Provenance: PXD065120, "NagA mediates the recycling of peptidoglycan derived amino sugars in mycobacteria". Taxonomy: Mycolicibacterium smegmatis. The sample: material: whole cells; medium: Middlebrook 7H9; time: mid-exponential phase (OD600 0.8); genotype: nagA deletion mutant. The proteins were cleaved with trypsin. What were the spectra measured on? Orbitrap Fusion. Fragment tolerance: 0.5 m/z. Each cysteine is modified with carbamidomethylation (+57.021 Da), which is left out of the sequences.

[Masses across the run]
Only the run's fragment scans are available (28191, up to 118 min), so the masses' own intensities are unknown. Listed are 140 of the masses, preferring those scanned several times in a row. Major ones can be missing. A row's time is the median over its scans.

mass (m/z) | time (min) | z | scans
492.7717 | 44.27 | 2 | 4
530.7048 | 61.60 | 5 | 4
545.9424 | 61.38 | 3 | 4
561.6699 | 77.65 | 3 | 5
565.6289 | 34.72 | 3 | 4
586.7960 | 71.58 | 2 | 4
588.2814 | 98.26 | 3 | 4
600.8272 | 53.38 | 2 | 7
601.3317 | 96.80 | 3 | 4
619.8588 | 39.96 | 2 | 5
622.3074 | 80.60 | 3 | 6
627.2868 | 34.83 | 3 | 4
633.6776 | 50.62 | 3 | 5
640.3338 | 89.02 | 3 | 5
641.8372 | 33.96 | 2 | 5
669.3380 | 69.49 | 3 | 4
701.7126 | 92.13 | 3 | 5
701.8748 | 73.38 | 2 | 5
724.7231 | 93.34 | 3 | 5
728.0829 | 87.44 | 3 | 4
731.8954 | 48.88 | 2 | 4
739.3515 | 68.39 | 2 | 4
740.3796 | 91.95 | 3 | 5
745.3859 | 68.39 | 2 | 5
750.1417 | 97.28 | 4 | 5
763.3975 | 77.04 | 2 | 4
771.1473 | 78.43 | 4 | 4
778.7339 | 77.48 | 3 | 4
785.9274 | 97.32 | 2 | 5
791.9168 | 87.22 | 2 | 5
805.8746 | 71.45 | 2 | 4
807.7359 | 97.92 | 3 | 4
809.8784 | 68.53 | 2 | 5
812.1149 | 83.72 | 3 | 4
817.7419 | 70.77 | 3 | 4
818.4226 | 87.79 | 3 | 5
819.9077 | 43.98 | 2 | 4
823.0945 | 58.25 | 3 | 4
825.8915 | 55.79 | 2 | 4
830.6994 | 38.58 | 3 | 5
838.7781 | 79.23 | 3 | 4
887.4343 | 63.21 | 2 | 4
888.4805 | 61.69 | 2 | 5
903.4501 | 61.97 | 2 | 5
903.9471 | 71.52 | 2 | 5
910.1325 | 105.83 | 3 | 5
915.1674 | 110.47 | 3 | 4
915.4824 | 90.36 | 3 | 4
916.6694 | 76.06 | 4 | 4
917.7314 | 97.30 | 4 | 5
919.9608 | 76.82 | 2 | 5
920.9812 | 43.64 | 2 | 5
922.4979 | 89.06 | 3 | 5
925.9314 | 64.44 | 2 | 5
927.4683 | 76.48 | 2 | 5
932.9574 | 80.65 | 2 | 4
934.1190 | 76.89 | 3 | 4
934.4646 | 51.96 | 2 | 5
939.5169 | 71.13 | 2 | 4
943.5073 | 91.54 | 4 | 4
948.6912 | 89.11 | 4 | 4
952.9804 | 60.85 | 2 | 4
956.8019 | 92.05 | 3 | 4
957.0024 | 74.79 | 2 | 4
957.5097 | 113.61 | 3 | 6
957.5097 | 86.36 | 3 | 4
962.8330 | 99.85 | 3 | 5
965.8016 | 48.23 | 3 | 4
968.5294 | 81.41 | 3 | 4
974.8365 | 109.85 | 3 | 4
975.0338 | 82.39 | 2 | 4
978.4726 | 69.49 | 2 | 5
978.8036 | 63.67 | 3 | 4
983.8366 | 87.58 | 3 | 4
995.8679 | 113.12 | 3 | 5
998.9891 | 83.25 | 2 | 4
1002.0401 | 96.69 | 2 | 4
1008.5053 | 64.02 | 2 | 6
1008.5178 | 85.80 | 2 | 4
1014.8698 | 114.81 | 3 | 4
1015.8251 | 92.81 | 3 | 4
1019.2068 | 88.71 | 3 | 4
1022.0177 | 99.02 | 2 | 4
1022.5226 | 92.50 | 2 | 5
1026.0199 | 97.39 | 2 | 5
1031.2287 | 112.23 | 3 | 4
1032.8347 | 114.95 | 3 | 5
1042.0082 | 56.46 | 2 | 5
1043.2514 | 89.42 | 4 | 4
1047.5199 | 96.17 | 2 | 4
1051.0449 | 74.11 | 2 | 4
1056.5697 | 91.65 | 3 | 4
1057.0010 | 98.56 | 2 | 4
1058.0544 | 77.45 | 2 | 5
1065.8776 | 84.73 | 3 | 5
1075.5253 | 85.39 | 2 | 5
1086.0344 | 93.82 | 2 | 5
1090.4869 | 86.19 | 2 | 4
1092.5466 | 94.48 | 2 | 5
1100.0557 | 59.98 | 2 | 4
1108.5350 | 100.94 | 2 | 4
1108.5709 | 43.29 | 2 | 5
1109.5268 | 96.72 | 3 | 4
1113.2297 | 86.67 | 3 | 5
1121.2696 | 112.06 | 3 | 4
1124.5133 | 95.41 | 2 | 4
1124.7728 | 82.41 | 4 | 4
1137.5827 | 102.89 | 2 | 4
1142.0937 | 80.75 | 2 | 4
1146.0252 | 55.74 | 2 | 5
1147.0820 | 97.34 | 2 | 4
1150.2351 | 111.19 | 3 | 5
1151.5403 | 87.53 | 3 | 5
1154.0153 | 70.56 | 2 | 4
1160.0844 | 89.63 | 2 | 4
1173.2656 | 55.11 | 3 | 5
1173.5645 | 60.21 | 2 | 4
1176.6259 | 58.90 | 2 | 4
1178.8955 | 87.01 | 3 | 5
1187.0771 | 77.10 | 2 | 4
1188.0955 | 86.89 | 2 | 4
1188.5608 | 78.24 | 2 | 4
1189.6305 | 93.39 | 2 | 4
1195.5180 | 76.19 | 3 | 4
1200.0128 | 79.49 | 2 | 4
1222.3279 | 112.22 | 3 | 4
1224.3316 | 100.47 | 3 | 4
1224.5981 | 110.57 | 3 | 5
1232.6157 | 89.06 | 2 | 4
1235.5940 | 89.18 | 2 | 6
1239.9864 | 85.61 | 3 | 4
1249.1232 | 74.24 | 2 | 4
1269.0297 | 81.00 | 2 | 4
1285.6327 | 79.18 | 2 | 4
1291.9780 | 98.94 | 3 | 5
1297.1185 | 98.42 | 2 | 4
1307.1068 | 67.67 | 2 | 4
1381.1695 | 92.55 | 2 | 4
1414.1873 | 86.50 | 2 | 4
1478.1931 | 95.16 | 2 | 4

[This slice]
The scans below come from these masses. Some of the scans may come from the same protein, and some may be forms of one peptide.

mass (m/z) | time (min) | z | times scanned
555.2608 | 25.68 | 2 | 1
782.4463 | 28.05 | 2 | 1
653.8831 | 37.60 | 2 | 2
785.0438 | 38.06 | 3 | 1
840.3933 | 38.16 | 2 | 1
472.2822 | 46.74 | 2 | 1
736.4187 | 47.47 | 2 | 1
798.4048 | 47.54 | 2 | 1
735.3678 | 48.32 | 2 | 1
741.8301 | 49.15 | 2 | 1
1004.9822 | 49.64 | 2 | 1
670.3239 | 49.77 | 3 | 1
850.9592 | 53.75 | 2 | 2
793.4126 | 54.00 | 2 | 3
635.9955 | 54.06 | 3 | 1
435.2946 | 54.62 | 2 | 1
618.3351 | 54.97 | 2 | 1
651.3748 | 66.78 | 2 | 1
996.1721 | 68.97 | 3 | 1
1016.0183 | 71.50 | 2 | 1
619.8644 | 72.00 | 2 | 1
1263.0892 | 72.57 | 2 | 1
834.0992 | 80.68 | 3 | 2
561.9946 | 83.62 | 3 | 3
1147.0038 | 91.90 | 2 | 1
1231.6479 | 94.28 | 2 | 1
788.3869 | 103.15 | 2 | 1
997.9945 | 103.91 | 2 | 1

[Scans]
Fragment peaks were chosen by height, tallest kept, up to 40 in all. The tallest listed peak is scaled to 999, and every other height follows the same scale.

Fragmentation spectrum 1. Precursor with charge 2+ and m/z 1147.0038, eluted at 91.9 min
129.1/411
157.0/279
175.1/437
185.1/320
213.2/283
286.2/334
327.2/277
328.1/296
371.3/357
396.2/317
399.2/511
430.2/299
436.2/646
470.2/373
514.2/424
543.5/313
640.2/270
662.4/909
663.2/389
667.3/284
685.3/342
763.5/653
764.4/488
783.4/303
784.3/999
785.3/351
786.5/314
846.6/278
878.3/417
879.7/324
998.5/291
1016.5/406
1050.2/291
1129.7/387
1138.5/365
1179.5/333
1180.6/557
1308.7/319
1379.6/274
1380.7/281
Peptide: QTDADGNVLAEWDDTPEGFGR, 90%
From: Transcription termination/antitermination protein NusA (nusA, I7G703)
Identified fragments: 157.0 -> y1-H2O | 175.1 -> y1 | 213.2 -> b2-NH3 | 327.2 -> b3-H2O | 328.1 -> b3-NH3 | 399.2 -> b4-NH3 | 436.2 -> y4 | 514.2 -> b5-NH3 | 662.4 -> y6 | 663.2 -> y6+i | 685.3 -> b7-NH3 | 763.5 -> y7 | 783.4 -> b8-H2O | 784.3 -> b8-NH3 | 785.3 -> b8-NH3+i | 878.3 -> y8 | 1138.5 -> precursor-H2O^2 | 1179.5 -> y10 | 1308.7 -> y11 | 1379.6 -> y12 | 1380.7 -> y12+i

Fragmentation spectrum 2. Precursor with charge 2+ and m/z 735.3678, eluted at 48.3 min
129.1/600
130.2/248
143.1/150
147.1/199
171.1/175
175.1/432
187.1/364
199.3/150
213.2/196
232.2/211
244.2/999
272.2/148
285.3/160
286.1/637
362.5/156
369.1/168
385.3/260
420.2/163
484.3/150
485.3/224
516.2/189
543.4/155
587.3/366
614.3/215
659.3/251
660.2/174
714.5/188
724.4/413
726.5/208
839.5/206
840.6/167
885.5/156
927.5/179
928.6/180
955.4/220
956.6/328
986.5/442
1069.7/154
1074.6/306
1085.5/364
Peptide: DAVVVFDHAFHGR, 99%
From: (S)-3-amino-2-methylpropionate transaminase (gabT, A0R6V5)
Identified fragments: 175.1 -> y1 | 187.1 -> b2 | 232.2 -> y2 | 286.1 -> b3 | 369.1 -> y3 | 385.3 -> b4 | 420.2 -> y7^2 | 484.3 -> b5 | 516.2 -> y4 | 543.4 -> y9^2 | 587.3 -> y5 | 724.4 -> y6 | 726.5 -> precursor-H2O^2 | 839.5 -> y7 | 986.5 -> y8 | 1085.5 -> y9

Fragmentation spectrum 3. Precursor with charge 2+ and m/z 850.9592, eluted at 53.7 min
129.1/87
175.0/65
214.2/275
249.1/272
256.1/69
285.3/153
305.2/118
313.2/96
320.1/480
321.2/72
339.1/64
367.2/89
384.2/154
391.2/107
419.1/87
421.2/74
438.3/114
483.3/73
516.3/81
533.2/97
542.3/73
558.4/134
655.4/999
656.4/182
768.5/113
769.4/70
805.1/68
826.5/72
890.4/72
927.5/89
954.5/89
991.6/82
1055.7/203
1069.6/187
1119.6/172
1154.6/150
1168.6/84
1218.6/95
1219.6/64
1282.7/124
Peptide: VNIGVVGATGQVGQVM(ox)R, 99%
From: Aspartate-semialdehyde dehydrogenase (asd, A0R5N7)
Identified fragments: 175.0 -> y1 | 214.2 -> b2 | 305.2 -> y2-NH3 | 367.2 -> b4-NH3 | 384.2 -> b4 | 421.2 -> y3 | 483.3 -> b5 | 890.4 -> y8 | 991.6 -> y9 | 1119.6 -> y11 | 1218.6 -> y12 | 1219.6 -> y12+i

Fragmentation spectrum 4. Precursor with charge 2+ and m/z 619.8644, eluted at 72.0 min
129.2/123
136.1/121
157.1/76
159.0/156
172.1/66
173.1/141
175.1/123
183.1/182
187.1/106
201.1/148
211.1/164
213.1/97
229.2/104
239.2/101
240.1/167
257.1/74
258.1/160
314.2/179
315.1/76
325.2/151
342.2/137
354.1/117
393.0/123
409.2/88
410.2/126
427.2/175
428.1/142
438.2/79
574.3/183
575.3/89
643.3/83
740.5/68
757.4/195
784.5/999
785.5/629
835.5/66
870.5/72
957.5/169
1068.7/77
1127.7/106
Peptide: GLGGGLPLAAVTGR, 90%
From: (S)-3-amino-2-methylpropionate transaminase (gabT, A0R6V5)
Identified fragments: 157.1 -> y1-H2O | 175.1 -> y1 | 257.1 -> a4 | 314.2 -> a5 | 342.2 -> b5 | 393.0 -> y8^2 | 427.2 -> a6 | 438.2 -> b6-NH3 | 574.3 -> y6 | 575.3 -> y6+i | 784.5 -> y8 | 785.5 -> y8+i | 1068.7 -> y12

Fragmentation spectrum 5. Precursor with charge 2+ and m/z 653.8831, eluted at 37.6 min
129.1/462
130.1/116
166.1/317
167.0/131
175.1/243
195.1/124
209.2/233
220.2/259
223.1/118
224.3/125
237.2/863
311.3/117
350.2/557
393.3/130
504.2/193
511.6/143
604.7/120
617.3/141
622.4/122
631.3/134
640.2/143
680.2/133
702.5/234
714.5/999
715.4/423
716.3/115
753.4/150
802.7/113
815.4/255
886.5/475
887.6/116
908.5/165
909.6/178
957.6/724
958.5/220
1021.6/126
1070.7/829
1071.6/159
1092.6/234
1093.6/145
Peptide: VHIAALAVGTAQR, 99%
From: Acyl-CoA dehydrogenase (MSMEG_2205, A0QUH1)
Identified fragments: 175.1 -> y1 | 209.2 -> a2 | 220.2 -> b2-NH3 | 237.2 -> b2 | 350.2 -> b3 | 393.3 -> a4 | 631.3 -> y6 | 702.5 -> y7 | 815.4 -> y8 | 886.5 -> y9 | 887.6 -> y9+i | 957.6 -> y10 | 958.5 -> y10+i | 1070.7 -> y11 | 1071.6 -> y11+i

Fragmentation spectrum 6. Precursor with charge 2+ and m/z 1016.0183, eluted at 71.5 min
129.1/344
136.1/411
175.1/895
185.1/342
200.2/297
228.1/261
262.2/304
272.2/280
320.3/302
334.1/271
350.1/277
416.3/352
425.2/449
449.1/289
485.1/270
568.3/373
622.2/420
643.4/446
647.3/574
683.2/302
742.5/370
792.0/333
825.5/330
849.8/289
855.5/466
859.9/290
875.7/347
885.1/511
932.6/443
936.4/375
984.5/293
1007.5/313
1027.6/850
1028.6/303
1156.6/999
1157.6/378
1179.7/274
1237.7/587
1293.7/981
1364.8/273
Peptide: VYGEFAAHEGDIVAGVIQR, 99%
From: Transcription termination/antitermination protein NusA (nusA, I7G703)
Identified fragments: 136.1 -> immonium Y | 175.1 -> y1 | 320.3 -> b3 | 416.3 -> y3 | 449.1 -> b4 | 568.3 -> a5 | 643.4 -> y6 | 647.3 -> y12^2 | 683.2 -> y13^2 | 742.5 -> y7 | 792.0 -> y15^2 | 855.5 -> y8 | 885.1 -> y17^2 | 1007.5 -> precursor-H2O^2 | 1027.6 -> y10 | 1028.6 -> y10+i | 1156.6 -> y11 | 1157.6 -> y11+i | 1293.7 -> y12 | 1364.8 -> y13

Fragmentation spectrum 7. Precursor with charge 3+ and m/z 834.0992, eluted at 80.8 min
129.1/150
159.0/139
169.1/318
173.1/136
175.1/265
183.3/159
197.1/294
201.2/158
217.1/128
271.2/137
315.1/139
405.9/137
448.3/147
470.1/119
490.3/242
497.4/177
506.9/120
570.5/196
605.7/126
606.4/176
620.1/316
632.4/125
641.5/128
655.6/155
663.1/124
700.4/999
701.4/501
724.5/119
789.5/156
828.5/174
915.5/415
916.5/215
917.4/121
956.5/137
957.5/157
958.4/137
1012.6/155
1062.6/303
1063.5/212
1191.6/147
Peptide: VPVFSGHSLSINAEFSQPISVER, 99%
From: Aspartate-semialdehyde dehydrogenase (asd, A0R5N7)
Identified fragments: 169.1 -> a2 | 175.1 -> y1 | 197.1 -> b2 | 490.3 -> y4 | 620.1 -> b12^2 | 655.6 -> b13^2 | 700.4 -> y6 | 701.4 -> y6+i | 724.5 -> b7 | 828.5 -> y7 | 915.5 -> y8 | 916.5 -> y8+i | 957.5 -> y17^2 | 1062.6 -> y9 | 1063.5 -> y9+i | 1191.6 -> y10

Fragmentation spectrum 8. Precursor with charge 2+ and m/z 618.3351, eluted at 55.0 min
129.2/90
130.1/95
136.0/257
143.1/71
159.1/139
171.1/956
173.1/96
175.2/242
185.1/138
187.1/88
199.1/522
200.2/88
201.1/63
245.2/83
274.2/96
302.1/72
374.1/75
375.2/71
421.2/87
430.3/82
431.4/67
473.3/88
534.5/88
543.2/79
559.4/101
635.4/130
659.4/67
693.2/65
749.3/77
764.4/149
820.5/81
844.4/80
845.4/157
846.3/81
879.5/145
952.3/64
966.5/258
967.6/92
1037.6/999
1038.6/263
Peptide: VVASDETLFVR, 99%
From: GAF domain, putative (MSMEG_4553, A0R0Y6)
Identified fragments: 171.1 -> a2 | 175.2 -> y1 | 199.1 -> b2 | 274.2 -> y2 | 421.2 -> y3 | 534.5 -> y4 | 635.4 -> y5 | 764.4 -> y6 | 879.5 -> y7 | 966.5 -> y8 | 967.6 -> y8+i | 1037.6 -> y9 | 1038.6 -> y9+i

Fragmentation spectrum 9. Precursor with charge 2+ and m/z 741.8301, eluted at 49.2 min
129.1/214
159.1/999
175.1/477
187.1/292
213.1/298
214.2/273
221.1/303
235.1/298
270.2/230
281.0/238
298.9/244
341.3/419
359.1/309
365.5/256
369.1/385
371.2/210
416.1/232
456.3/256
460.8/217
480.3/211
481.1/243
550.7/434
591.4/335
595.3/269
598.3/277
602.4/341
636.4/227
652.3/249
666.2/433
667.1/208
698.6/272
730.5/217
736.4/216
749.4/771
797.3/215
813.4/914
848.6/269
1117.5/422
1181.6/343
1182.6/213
Peptide: SVDPDGVFASDM(ox)AR, 99%
From: Decaprenylphosphoryl-beta-D-ribose oxidase (dprE1, A0R607)
Identified fragments: 159.1 -> a2 | 175.1 -> y1 | 187.1 -> b2 | 371.2 -> a4 | 591.4 -> y11^2 | 595.3 -> y5 | 652.3 -> b7-H2O | 666.2 -> y6 | 667.1 -> y6+i | 698.6 -> y13^2 | 813.4 -> y7 | 1181.6 -> y11 | 1182.6 -> y11+i

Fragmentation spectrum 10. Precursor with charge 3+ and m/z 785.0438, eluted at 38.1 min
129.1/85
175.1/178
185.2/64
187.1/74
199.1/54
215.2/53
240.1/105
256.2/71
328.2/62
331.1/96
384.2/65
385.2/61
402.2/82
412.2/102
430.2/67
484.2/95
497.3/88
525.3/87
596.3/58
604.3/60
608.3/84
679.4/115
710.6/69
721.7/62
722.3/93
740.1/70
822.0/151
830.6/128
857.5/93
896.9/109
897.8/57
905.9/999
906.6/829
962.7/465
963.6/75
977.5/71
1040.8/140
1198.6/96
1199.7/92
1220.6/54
Peptide: GSEGVIPAAEQVPGERYEHGDR, 90%
From: Transcription termination/antitermination protein NusA (nusA, I7G703)
Identified fragments: 175.1 -> y1 | 256.2 -> b3-H2O | 331.1 -> b4 | 402.2 -> a5 | 412.2 -> b5-H2O | 430.2 -> b5 | 484.2 -> y4 | 525.3 -> b6-H2O | 596.3 -> y5-NH3 | 604.3 -> y16^3 | 608.3 -> y10^2 | 722.3 -> y12^2 | 822.0 -> y14^2 | 857.5 -> y15^2 | 896.9 -> y16-H2O^2 | 905.9 -> y16^2 | 962.7 -> y17^2 | 1040.8 -> y19^2 | 1198.6 -> y10-NH3

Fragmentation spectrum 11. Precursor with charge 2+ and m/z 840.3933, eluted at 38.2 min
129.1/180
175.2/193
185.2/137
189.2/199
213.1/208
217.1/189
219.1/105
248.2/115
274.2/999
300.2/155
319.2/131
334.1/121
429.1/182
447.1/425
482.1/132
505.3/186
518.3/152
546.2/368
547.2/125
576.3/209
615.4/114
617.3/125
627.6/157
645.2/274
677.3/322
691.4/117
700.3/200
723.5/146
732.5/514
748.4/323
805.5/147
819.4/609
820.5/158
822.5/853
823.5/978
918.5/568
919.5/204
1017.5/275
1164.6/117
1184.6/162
Peptide: SEPDSM(ox)VVAATAGEATK, 99%
From: GAF domain, putative (MSMEG_4553, A0R0Y6)
Identified fragments: 129.1 -> y1-H2O | 189.2 -> a2 | 217.1 -> b2 | 248.2 -> y2 | 319.2 -> y3 | 429.1 -> b4 | 505.3 -> y5 | 576.3 -> y6 | 617.3 -> y13-H2O^2 | 645.2 -> b6-H2O | 677.3 -> y7 | 723.5 -> y15-H2O^2 | 732.5 -> y15^2 | 748.4 -> y8 | 819.4 -> y9 | 820.5 -> y9+i | 918.5 -> y10 | 919.5 -> y10+i | 1017.5 -> y11 | 1164.6 -> y12

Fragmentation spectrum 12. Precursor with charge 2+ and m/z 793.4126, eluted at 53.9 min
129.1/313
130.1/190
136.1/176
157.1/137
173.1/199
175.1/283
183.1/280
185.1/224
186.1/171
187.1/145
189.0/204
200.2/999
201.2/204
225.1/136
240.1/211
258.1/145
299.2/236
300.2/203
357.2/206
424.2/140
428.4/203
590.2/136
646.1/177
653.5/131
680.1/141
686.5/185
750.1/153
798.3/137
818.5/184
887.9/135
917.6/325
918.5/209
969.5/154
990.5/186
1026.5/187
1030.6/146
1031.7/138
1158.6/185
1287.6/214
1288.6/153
Peptide: AQVEQIVARDDTALG, 99%
From: GAF domain, putative (MSMEG_4553, A0R0Y6)
Identified fragments: 183.1 -> b2-NH3 | 200.2 -> b2 | 299.2 -> b3 | 428.4 -> b4 | 818.5 -> y8 | 917.6 -> y9 | 918.5 -> y9+i | 1030.6 -> y10 | 1158.6 -> y11 | 1287.6 -> y12 | 1288.6 -> y12+i

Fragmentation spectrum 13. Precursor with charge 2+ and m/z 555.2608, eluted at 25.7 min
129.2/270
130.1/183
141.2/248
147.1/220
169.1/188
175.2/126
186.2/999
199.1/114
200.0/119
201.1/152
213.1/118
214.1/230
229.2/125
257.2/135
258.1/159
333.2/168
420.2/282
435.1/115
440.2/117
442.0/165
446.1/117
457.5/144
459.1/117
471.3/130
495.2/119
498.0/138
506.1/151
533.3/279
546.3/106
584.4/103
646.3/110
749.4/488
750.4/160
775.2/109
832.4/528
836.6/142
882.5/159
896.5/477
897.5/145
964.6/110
Peptide: NVM(ox)SELSGEK, 99%
From: Transcription termination/antitermination protein NusA (nusA, I7G703)
Identified fragments: 129.2 -> y1-H2O | 147.1 -> y1 | 186.2 -> a2 | 214.1 -> b2 | 333.2 -> y3 or a3 | 420.2 -> y4 | 533.3 -> y5 | 546.3 -> precursor-H2O^2 | 749.4 -> y7 | 750.4 -> y7+i | 896.5 -> y8 | 897.5 -> y8+i

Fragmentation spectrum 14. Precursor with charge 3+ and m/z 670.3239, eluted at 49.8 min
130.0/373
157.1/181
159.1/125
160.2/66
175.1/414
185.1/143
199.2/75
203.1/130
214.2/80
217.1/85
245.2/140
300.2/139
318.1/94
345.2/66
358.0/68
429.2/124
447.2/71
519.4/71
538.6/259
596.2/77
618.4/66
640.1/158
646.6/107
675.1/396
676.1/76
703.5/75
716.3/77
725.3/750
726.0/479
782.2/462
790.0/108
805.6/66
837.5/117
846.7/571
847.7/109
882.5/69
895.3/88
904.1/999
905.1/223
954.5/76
Peptide: TTDEITGTDRDVSVGTWR, 99%
From: L-ectoine synthase (ectC, A0QZ51)
Identified fragments: 157.1 -> y1-H2O | 159.1 -> immonium W | 175.1 -> y1 | 185.1 -> b2-H2O | 203.1 -> b2 | 300.2 -> b3-H2O | 318.1 -> b3 | 429.2 -> b4-H2O | 447.2 -> b4 | 519.4 -> y4 | 538.6 -> y9^2 | 596.2 -> y10^2 | 618.4 -> y5 | 646.6 -> y11^2 | 675.1 -> y12^2 | 716.3 -> y13-H2O^2 | 725.3 -> y13^2 | 782.2 -> y14^2 | 837.5 -> y15-H2O^2 | 846.7 -> y15^2 | 895.3 -> y16-H2O^2 or y16-NH3^2 | 904.1 -> y16^2 | 954.5 -> y17^2

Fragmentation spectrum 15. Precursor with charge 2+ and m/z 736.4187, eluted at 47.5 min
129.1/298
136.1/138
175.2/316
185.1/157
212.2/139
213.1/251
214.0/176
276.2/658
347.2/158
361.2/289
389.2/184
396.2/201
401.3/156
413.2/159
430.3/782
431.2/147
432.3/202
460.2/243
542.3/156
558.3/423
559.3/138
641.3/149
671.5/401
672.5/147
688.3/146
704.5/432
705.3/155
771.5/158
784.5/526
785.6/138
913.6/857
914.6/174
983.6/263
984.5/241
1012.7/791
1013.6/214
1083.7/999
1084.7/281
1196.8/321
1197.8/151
Peptide: GAM(ox)IAVELIKPGTR, 99%
From: (S)-3-amino-2-methylpropionate transaminase (gabT, A0R6V5)
Identified fragments: 129.1 -> b2 | 175.2 -> y1 | 276.2 -> y2 or b3 | 361.2 -> a4 | 389.2 -> b4 | 413.2 -> y4-NH3 | 430.3 -> y4 | 431.2 -> y4+i | 432.3 -> a5 | 460.2 -> b5 | 542.3 -> y10^2 or b6-NH3 | 558.3 -> y5 | 671.5 -> y6 | 672.5 -> y6+i | 688.3 -> b7 | 784.5 -> y7 | 785.6 -> y7+i | 913.6 -> y8 | 914.6 -> b9 | 1012.7 -> y9 | 1013.6 -> y9+i | 1083.7 -> y10 | 1084.7 -> y10+i | 1196.8 -> y11 | 1197.8 -> y11+i

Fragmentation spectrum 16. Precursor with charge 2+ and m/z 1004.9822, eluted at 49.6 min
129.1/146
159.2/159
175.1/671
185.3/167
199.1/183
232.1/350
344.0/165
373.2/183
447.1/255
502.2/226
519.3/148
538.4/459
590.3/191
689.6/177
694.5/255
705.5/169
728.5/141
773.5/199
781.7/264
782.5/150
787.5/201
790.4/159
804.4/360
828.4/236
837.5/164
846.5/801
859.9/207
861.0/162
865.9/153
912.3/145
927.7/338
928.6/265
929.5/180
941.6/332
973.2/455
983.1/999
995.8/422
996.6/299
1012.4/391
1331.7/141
Same neutral mass as scan 14, in a different charge state and at about the same time. Recurring here: scan 14's b4, y4, y9^2 and y15^2.
Peptide: TTDEITGTDRDVSVGTWR, 90%
From: L-ectoine synthase (ectC, A0QZ51)
Identified fragments: 159.2 -> immonium W | 175.1 -> y1 or a2 | 344.0 -> y2-NH3 | 447.1 -> b4 | 502.2 -> y4-NH3 | 519.3 -> y4 | 538.4 -> y9^2 | 705.5 -> y6 | 787.5 -> y7-NH3 | 804.4 -> y7 | 837.5 -> y15-H2O^2 | 846.5 -> y15^2 | 995.8 -> precursor-H2O^2 | 1331.7 -> y12-NH3

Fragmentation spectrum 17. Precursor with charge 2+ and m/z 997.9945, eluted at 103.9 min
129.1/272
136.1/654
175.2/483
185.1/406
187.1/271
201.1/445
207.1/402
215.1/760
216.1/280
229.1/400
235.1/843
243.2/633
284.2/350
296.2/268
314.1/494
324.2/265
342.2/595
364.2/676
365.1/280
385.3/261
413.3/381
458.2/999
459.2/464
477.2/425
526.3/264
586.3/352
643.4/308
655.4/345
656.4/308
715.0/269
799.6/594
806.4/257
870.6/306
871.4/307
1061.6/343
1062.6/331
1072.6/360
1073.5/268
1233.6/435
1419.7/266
Peptide: YAELVDAGDFDGVGQLLGR, 99%
From: SnoaL-like domain-containing protein (MSMEG_1581, A0QSS2)
Identified fragments: 175.2 -> y1 | 207.1 -> a2 | 215.1 -> y2-NH3 | 235.1 -> b2 | 364.2 -> b3 | 458.2 -> y4 or y9^2 | 477.2 -> b4 | 586.3 -> y5 | 643.4 -> y6 | 799.6 -> y8 | 1061.6 -> y10 | 1233.6 -> y12 | 1419.7 -> y14

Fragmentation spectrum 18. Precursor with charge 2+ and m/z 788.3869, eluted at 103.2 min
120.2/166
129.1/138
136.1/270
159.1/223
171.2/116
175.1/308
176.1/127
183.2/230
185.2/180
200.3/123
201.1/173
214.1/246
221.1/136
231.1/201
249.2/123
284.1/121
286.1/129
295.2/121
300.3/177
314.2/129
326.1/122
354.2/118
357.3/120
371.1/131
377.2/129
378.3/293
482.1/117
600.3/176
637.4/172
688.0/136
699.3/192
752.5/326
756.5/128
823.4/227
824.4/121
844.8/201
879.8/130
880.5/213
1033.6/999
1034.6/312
Peptide: FTFM(ox)PIGELWYR, 90%
From: Decaprenylphosphoryl-beta-D-ribose oxidase (dprE1, A0R607)
Identified fragments: 136.1 -> immonium Y | 159.1 -> immonium W | 175.1 -> y1 | 221.1 -> a2 | 231.1 -> b2-H2O | 249.2 -> b2 | 378.3 -> b3-H2O | 637.4 -> y4 | 823.4 -> y6 | 824.4 -> y6+i | 1033.6 -> y8 | 1034.6 -> y8+i

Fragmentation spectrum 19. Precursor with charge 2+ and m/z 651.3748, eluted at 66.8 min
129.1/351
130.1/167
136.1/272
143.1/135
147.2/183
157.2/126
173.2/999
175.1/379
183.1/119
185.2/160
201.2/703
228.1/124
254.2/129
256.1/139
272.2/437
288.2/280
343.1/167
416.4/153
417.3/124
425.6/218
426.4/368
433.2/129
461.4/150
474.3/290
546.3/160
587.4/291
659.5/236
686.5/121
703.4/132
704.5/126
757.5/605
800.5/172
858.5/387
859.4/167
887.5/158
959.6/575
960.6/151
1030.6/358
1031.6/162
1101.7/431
Peptide: SIAATTGLIGEIR, 99%
From: (S)-3-amino-2-methylpropionate transaminase (gabT, A0R6V5)
Identified fragments: 157.2 -> y1-H2O | 173.2 -> a2 | 175.1 -> y1 | 183.1 -> b2-H2O | 201.2 -> b2 | 254.2 -> b3-H2O | 272.2 -> b3 | 288.2 -> y2 | 343.1 -> b4 | 417.3 -> y3 | 474.3 -> y4 | 587.4 -> y5 | 757.5 -> y7 | 800.5 -> a9 | 858.5 -> y8 | 859.4 -> y8+i | 959.6 -> y9 | 960.6 -> y9+i | 1030.6 -> y10 | 1031.6 -> y10+i | 1101.7 -> y11

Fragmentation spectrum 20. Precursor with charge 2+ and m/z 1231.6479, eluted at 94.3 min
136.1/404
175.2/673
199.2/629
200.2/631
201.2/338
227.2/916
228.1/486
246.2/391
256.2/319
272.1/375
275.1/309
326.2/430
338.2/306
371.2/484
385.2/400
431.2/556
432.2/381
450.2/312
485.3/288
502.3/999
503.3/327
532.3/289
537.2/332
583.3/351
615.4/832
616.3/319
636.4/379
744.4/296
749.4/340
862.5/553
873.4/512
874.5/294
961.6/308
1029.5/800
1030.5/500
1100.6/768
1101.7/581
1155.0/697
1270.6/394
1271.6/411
Peptide: LIVSSYQAVSGSGIAGVEELAGQAR, 99%
From: Aspartate-semialdehyde dehydrogenase (asd, A0R5N7)
Identified fragments: 136.1 -> immonium Y | 175.2 -> y1 | 199.2 -> a2 | 227.2 -> b2 | 246.2 -> y2 | 326.2 -> b3 | 431.2 -> y4 | 485.3 -> y5-NH3 | 502.3 -> y5 | 503.3 -> y5+i | 615.4 -> y6 | 616.3 -> y6+i | 744.4 -> y7 | 862.5 -> b8 | 873.4 -> y8 | 874.5 -> y8+i | 961.6 -> b9 | 1029.5 -> y10 | 1030.5 -> y10+i | 1100.6 -> y11 | 1101.7 -> y11+i | 1270.6 -> y13

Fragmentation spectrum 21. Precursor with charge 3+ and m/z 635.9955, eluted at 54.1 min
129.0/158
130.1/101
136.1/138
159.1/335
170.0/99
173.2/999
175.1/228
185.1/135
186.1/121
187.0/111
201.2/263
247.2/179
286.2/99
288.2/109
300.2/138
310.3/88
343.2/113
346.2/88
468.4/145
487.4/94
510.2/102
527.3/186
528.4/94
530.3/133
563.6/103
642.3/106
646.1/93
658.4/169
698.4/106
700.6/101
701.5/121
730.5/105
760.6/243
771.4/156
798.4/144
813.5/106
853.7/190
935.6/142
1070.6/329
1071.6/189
Peptide: TVWTQFAHHGVDALPAR, 99%
From: Carboxylic ester hydrolase (MSMEI_6139, I7GGB1)
Identified fragments: 159.1 -> immonium W | 173.2 -> a2 | 175.1 -> y1 | 201.2 -> b2 | 343.2 -> y3 | 468.4 -> y9^2 | 527.3 -> y5 | 642.3 -> y6 | 646.1 -> y12^2 | 760.6 -> y14^2 | 798.4 -> y8 | 853.7 -> y15^2 | 935.6 -> y9

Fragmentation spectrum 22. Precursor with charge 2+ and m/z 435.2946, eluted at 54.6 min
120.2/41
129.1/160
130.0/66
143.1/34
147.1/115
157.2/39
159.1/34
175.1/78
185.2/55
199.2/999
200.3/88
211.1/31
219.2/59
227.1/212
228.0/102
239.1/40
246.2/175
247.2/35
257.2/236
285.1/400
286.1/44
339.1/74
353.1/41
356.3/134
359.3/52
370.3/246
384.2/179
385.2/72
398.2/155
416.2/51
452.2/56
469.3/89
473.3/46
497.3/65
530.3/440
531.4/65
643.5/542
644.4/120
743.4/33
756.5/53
Peptide: LIIGGGLVK, 99%
From: Acyl-CoA dehydrogenase (MSMEG_2205, A0QUH1)
Identified fragments: 129.1 -> y1-H2O | 147.1 -> y1 | 199.2 -> a2 | 227.1 -> b2 | 246.2 -> y2 | 359.3 -> y3 | 398.2 -> y4-H2O | 473.3 -> y5 | 530.3 -> y6 | 531.4 -> y6+i | 643.5 -> y7 | 644.4 -> y7+i | 756.5 -> y8

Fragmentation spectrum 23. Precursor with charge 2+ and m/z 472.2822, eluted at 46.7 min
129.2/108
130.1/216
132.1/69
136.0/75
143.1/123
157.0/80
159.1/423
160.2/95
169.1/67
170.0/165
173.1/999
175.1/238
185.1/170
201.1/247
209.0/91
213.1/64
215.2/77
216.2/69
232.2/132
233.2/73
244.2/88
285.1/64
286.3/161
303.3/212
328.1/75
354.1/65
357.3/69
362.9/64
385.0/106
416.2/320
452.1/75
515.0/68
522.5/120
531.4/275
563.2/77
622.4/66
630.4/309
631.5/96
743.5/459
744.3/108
Peptide: SIIVDIQR, 99%
From: Decaprenylphosphoryl-beta-D-ribose oxidase (dprE1, A0R607)
Identified fragments: 173.1 -> a2 | 175.1 -> y1 | 201.1 -> b2 | 286.3 -> a3 | 303.3 -> y2 | 416.2 -> y3 | 531.4 -> y4 | 630.4 -> y5 | 631.5 -> y5+i | 743.5 -> y6 | 744.3 -> y6+i

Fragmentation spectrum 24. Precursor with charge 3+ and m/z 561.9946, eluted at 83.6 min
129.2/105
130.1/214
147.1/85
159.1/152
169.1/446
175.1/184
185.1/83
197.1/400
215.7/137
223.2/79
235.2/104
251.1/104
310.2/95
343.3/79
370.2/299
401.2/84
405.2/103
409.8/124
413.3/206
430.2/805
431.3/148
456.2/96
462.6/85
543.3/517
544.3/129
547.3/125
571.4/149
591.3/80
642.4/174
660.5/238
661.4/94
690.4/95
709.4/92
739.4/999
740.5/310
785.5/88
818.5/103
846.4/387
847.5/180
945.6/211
Peptide: AALPHGLWVPVLPGTR, 99%
From: Decaprenylphosphoryl-beta-D-ribose oxidase (dprE1, A0R607)
Identified fragments: 159.1 -> immonium W | 175.1 -> y1 | 215.7 -> y4^2 | 370.2 -> y7^2 | 413.3 -> y4-NH3 | 430.2 -> y4 | 431.3 -> y4+i | 543.3 -> y5 | 544.3 -> y5+i | 547.3 -> b6 | 571.4 -> b11^2 | 642.4 -> y6 | 660.5 -> b7 | 661.4 -> b7+i | 739.4 -> y7 | 740.5 -> y7+i | 846.4 -> b8 | 847.5 -> b8+i | 945.6 -> b9

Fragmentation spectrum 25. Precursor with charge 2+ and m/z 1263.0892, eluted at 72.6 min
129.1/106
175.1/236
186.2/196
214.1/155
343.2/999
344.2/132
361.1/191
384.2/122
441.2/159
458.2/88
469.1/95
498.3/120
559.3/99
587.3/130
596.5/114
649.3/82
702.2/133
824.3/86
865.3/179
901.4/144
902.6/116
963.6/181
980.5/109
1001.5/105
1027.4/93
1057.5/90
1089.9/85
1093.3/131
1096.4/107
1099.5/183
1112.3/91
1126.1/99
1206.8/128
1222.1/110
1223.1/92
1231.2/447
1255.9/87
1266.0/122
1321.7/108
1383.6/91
Peptide: NVM(ox)SELSGEKIDIIDYDEDPAR, 99%
From: Transcription termination/antitermination protein NusA (nusA, I7G703)
Identified fragments: 175.1 -> y1 | 186.2 -> a2 | 214.1 -> b2 | 343.2 -> y3 | 361.1 -> b3 | 441.2 -> y4-NH3 | 458.2 -> y4 | 559.3 -> b5-H2O | 587.3 -> y5 | 702.2 -> y6 | 865.3 -> y7 | 980.5 -> y8 | 1093.3 -> y9 | 1321.7 -> y11

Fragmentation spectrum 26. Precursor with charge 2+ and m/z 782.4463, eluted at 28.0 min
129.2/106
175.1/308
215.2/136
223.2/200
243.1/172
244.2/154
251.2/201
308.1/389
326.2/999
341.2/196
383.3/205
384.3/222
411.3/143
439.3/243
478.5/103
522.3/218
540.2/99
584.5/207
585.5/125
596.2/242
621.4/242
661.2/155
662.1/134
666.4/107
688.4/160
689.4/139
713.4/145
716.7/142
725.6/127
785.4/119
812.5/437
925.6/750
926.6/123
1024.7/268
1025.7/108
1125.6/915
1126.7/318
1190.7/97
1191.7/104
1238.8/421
Peptide: TSHITVIVESRPPK, 99%
From: Large ribosomal subunit protein uL22 (rplV, A0QSD6)
Identified fragments: 129.2 -> y1-H2O | 244.2 -> y2 | 308.1 -> b3-H2O | 326.2 -> b3 | 341.2 -> y3 | 411.3 -> a4 | 439.3 -> b4 | 522.3 -> b5-H2O | 540.2 -> b5 | 584.5 -> y5 | 621.4 -> b6-H2O | 688.4 -> y12^2 | 713.4 -> y6 | 812.5 -> y7 | 925.6 -> y8 | 926.6 -> y8+i | 1024.7 -> y9 | 1025.7 -> y9+i | 1125.6 -> y10 | 1126.7 -> y10+i | 1238.8 -> y11

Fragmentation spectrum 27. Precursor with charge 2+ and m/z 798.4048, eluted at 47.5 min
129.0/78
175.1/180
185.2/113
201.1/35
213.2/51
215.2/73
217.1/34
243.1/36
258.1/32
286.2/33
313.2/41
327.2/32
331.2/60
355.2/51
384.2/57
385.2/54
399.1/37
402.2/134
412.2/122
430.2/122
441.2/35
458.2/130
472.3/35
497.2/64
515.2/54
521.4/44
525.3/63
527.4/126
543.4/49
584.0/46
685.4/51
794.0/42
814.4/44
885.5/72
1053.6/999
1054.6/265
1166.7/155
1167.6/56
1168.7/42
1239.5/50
Relative to scan 10, the neutral mass is about 757.31 Da lighter. Recurring here: that scan's b4, b5 and y1. Shifted by that mass, divided by the ion's charge: scan 10's y16^2 to 527.4 (y10^2 here), y17^2 to 584.0 (y11^2 here).
Peptide: GSEGVIPAAEQVPGER, 99%
From: Transcription termination/antitermination protein NusA (nusA, I7G703)
Identified fragments: 175.1 -> y1 | 286.2 -> y2-H2O | 313.2 -> b4-H2O | 331.2 -> b4 | 402.2 -> a5 | 412.2 -> b5-H2O | 430.2 -> b5 | 441.2 -> y4-NH3 | 458.2 -> y4 | 515.2 -> a6 | 525.3 -> b6-H2O | 527.4 -> y10^2 | 543.4 -> b6 | 584.0 -> y11^2 | 685.4 -> y6 | 814.4 -> y7 | 885.5 -> y8 | 1053.6 -> y10 | 1054.6 -> y10+i | 1166.7 -> y11 | 1167.6 -> y11+i

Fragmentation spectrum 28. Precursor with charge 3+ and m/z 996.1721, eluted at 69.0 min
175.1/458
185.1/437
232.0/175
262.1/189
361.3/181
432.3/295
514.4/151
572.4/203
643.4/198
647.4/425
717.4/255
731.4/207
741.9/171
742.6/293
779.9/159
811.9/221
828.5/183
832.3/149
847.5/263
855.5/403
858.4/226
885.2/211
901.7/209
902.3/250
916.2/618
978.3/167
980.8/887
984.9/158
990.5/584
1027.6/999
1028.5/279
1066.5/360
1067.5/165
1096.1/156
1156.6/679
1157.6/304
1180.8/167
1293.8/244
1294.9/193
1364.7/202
Relative to scan 6, this peptide measures about 955.47 Da heavier. The peaks in common include that scan's y7, y8, y10, y11, y12, y12^2, y13 and y17^2.
Peptide: LRDAENEKVYGEFAAHEGDIVAGVIQR, 90%
From: Transcription termination/antitermination protein NusA (nusA, I7G703)
Identified fragments: 175.1 -> y1 | 514.4 -> y10^2 | 572.4 -> y5 | 643.4 -> y6 | 647.4 -> y12^2 | 742.6 -> y7 | 811.9 -> b14^2 | 828.5 -> b7 | 847.5 -> b15^2 or y16-H2O^2 | 855.5 -> y8 | 885.2 -> y17^2 | 916.2 -> b16^2 | 980.8 -> b17^2 | 990.5 -> precursor-H2O^3 | 1027.6 -> y10 | 1028.5 -> y10+i | 1066.5 -> b19^2 | 1156.6 -> y11 | 1157.6 -> y11+i | 1293.8 -> y12 | 1294.9 -> y12+i | 1364.7 -> y13

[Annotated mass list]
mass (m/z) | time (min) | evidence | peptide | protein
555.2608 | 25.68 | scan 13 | NVM(ox)SELSGEK | nusA
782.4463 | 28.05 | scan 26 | TSHITVIVESRPPK | rplV
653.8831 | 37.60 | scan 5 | VHIAALAVGTAQR | Acyl-CoA dehydrogenase (A0QUH1)
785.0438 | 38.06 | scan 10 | GSEGVIPAAEQVPGERYEHGDR | nusA
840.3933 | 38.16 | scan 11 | SEPDSM(ox)VVAATAGEATK | GAF domain, putative (A0R0Y6)
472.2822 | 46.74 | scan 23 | SIIVDIQR | dprE1
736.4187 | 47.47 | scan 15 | GAM(ox)IAVELIKPGTR | gabT
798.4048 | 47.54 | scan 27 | GSEGVIPAAEQVPGER | nusA
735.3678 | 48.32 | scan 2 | DAVVVFDHAFHGR | gabT
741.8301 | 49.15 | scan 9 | SVDPDGVFASDM(ox)AR | dprE1
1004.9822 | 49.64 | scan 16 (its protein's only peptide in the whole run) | TTDEITGTDRDVSVGTWR | ectC (rests on one peptide)
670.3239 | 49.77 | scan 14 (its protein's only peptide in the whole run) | TTDEITGTDRDVSVGTWR | ectC (rests on one peptide)
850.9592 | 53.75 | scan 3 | VNIGVVGATGQVGQVM(ox)R | asd
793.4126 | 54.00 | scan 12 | AQVEQIVARDDTALG | GAF domain, putative (A0R0Y6)
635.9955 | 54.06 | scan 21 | TVWTQFAHHGVDALPAR | Carboxylic ester hydrolase (I7GGB1)
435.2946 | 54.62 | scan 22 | LIIGGGLVK | Acyl-CoA dehydrogenase (A0QUH1)
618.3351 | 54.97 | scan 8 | VVASDETLFVR | GAF domain, putative (A0R0Y6)
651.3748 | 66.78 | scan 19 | SIAATTGLIGEIR | gabT
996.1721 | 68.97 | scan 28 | LRDAENEKVYGEFAAHEGDIVAGVIQR | nusA
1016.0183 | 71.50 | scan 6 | VYGEFAAHEGDIVAGVIQR | nusA
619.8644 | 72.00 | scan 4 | GLGGGLPLAAVTGR | gabT
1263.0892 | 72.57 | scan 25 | NVM(ox)SELSGEKIDIIDYDEDPAR | nusA
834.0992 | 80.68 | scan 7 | VPVFSGHSLSINAEFSQPISVER | asd
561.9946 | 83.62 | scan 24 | AALPHGLWVPVLPGTR | dprE1
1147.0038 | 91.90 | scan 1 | QTDADGNVLAEWDDTPEGFGR | nusA
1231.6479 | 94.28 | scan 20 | LIVSSYQAVSGSGIAGVEELAGQAR | asd
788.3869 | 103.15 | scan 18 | FTFM(ox)PIGELWYR | dprE1
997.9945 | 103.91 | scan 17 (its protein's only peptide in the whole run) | YAELVDAGDFDGVGQLLGR | SnoaL-like domain-containing protein (A0QSS2) (rests on one peptide)

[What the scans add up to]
- Scans 1, 6, 10, 13, 25, 27 and 28: 7 peptides of Transcription termination/antitermination protein NusA (nusA, I7G703). These scans cover residues 61-81, 95-121, 141-162 and 245-266 of its 343 residues.
- Scans 2, 4, 15 and 19: 4 peptides of (S)-3-amino-2-methylpropionate transaminase (gabT, A0R6V5). These scans cover residues 151-163, 296-309, 364-376 and 379-392 of its 450 residues.
- Scans 3, 7 and 20: 3 peptides of Aspartate-semialdehyde dehydrogenase (asd, A0R5N7). These scans cover residues 2-18, 152-176 and 251-273 of its 346 residues.
- Scans 5 and 22: 2 peptides of Acyl-CoA dehydrogenase (MSMEG_2205, A0QUH1). These scans cover residues 256-268 and 383-391 of its 397 residues.
- Scans 8, 11 and 12: 3 peptides of GAF domain, putative (MSMEG_4553, A0R0Y6). These scans cover residues 39-55, 80-90 and 151-165 of its 165 residues.
- Scans 9, 18, 23 and 24: 4 peptides of Decaprenylphosphoryl-beta-D-ribose oxidase (dprE1, A0R607). These scans cover residues 103-118, 286-297, 348-355 and 442-455 of its 460 residues.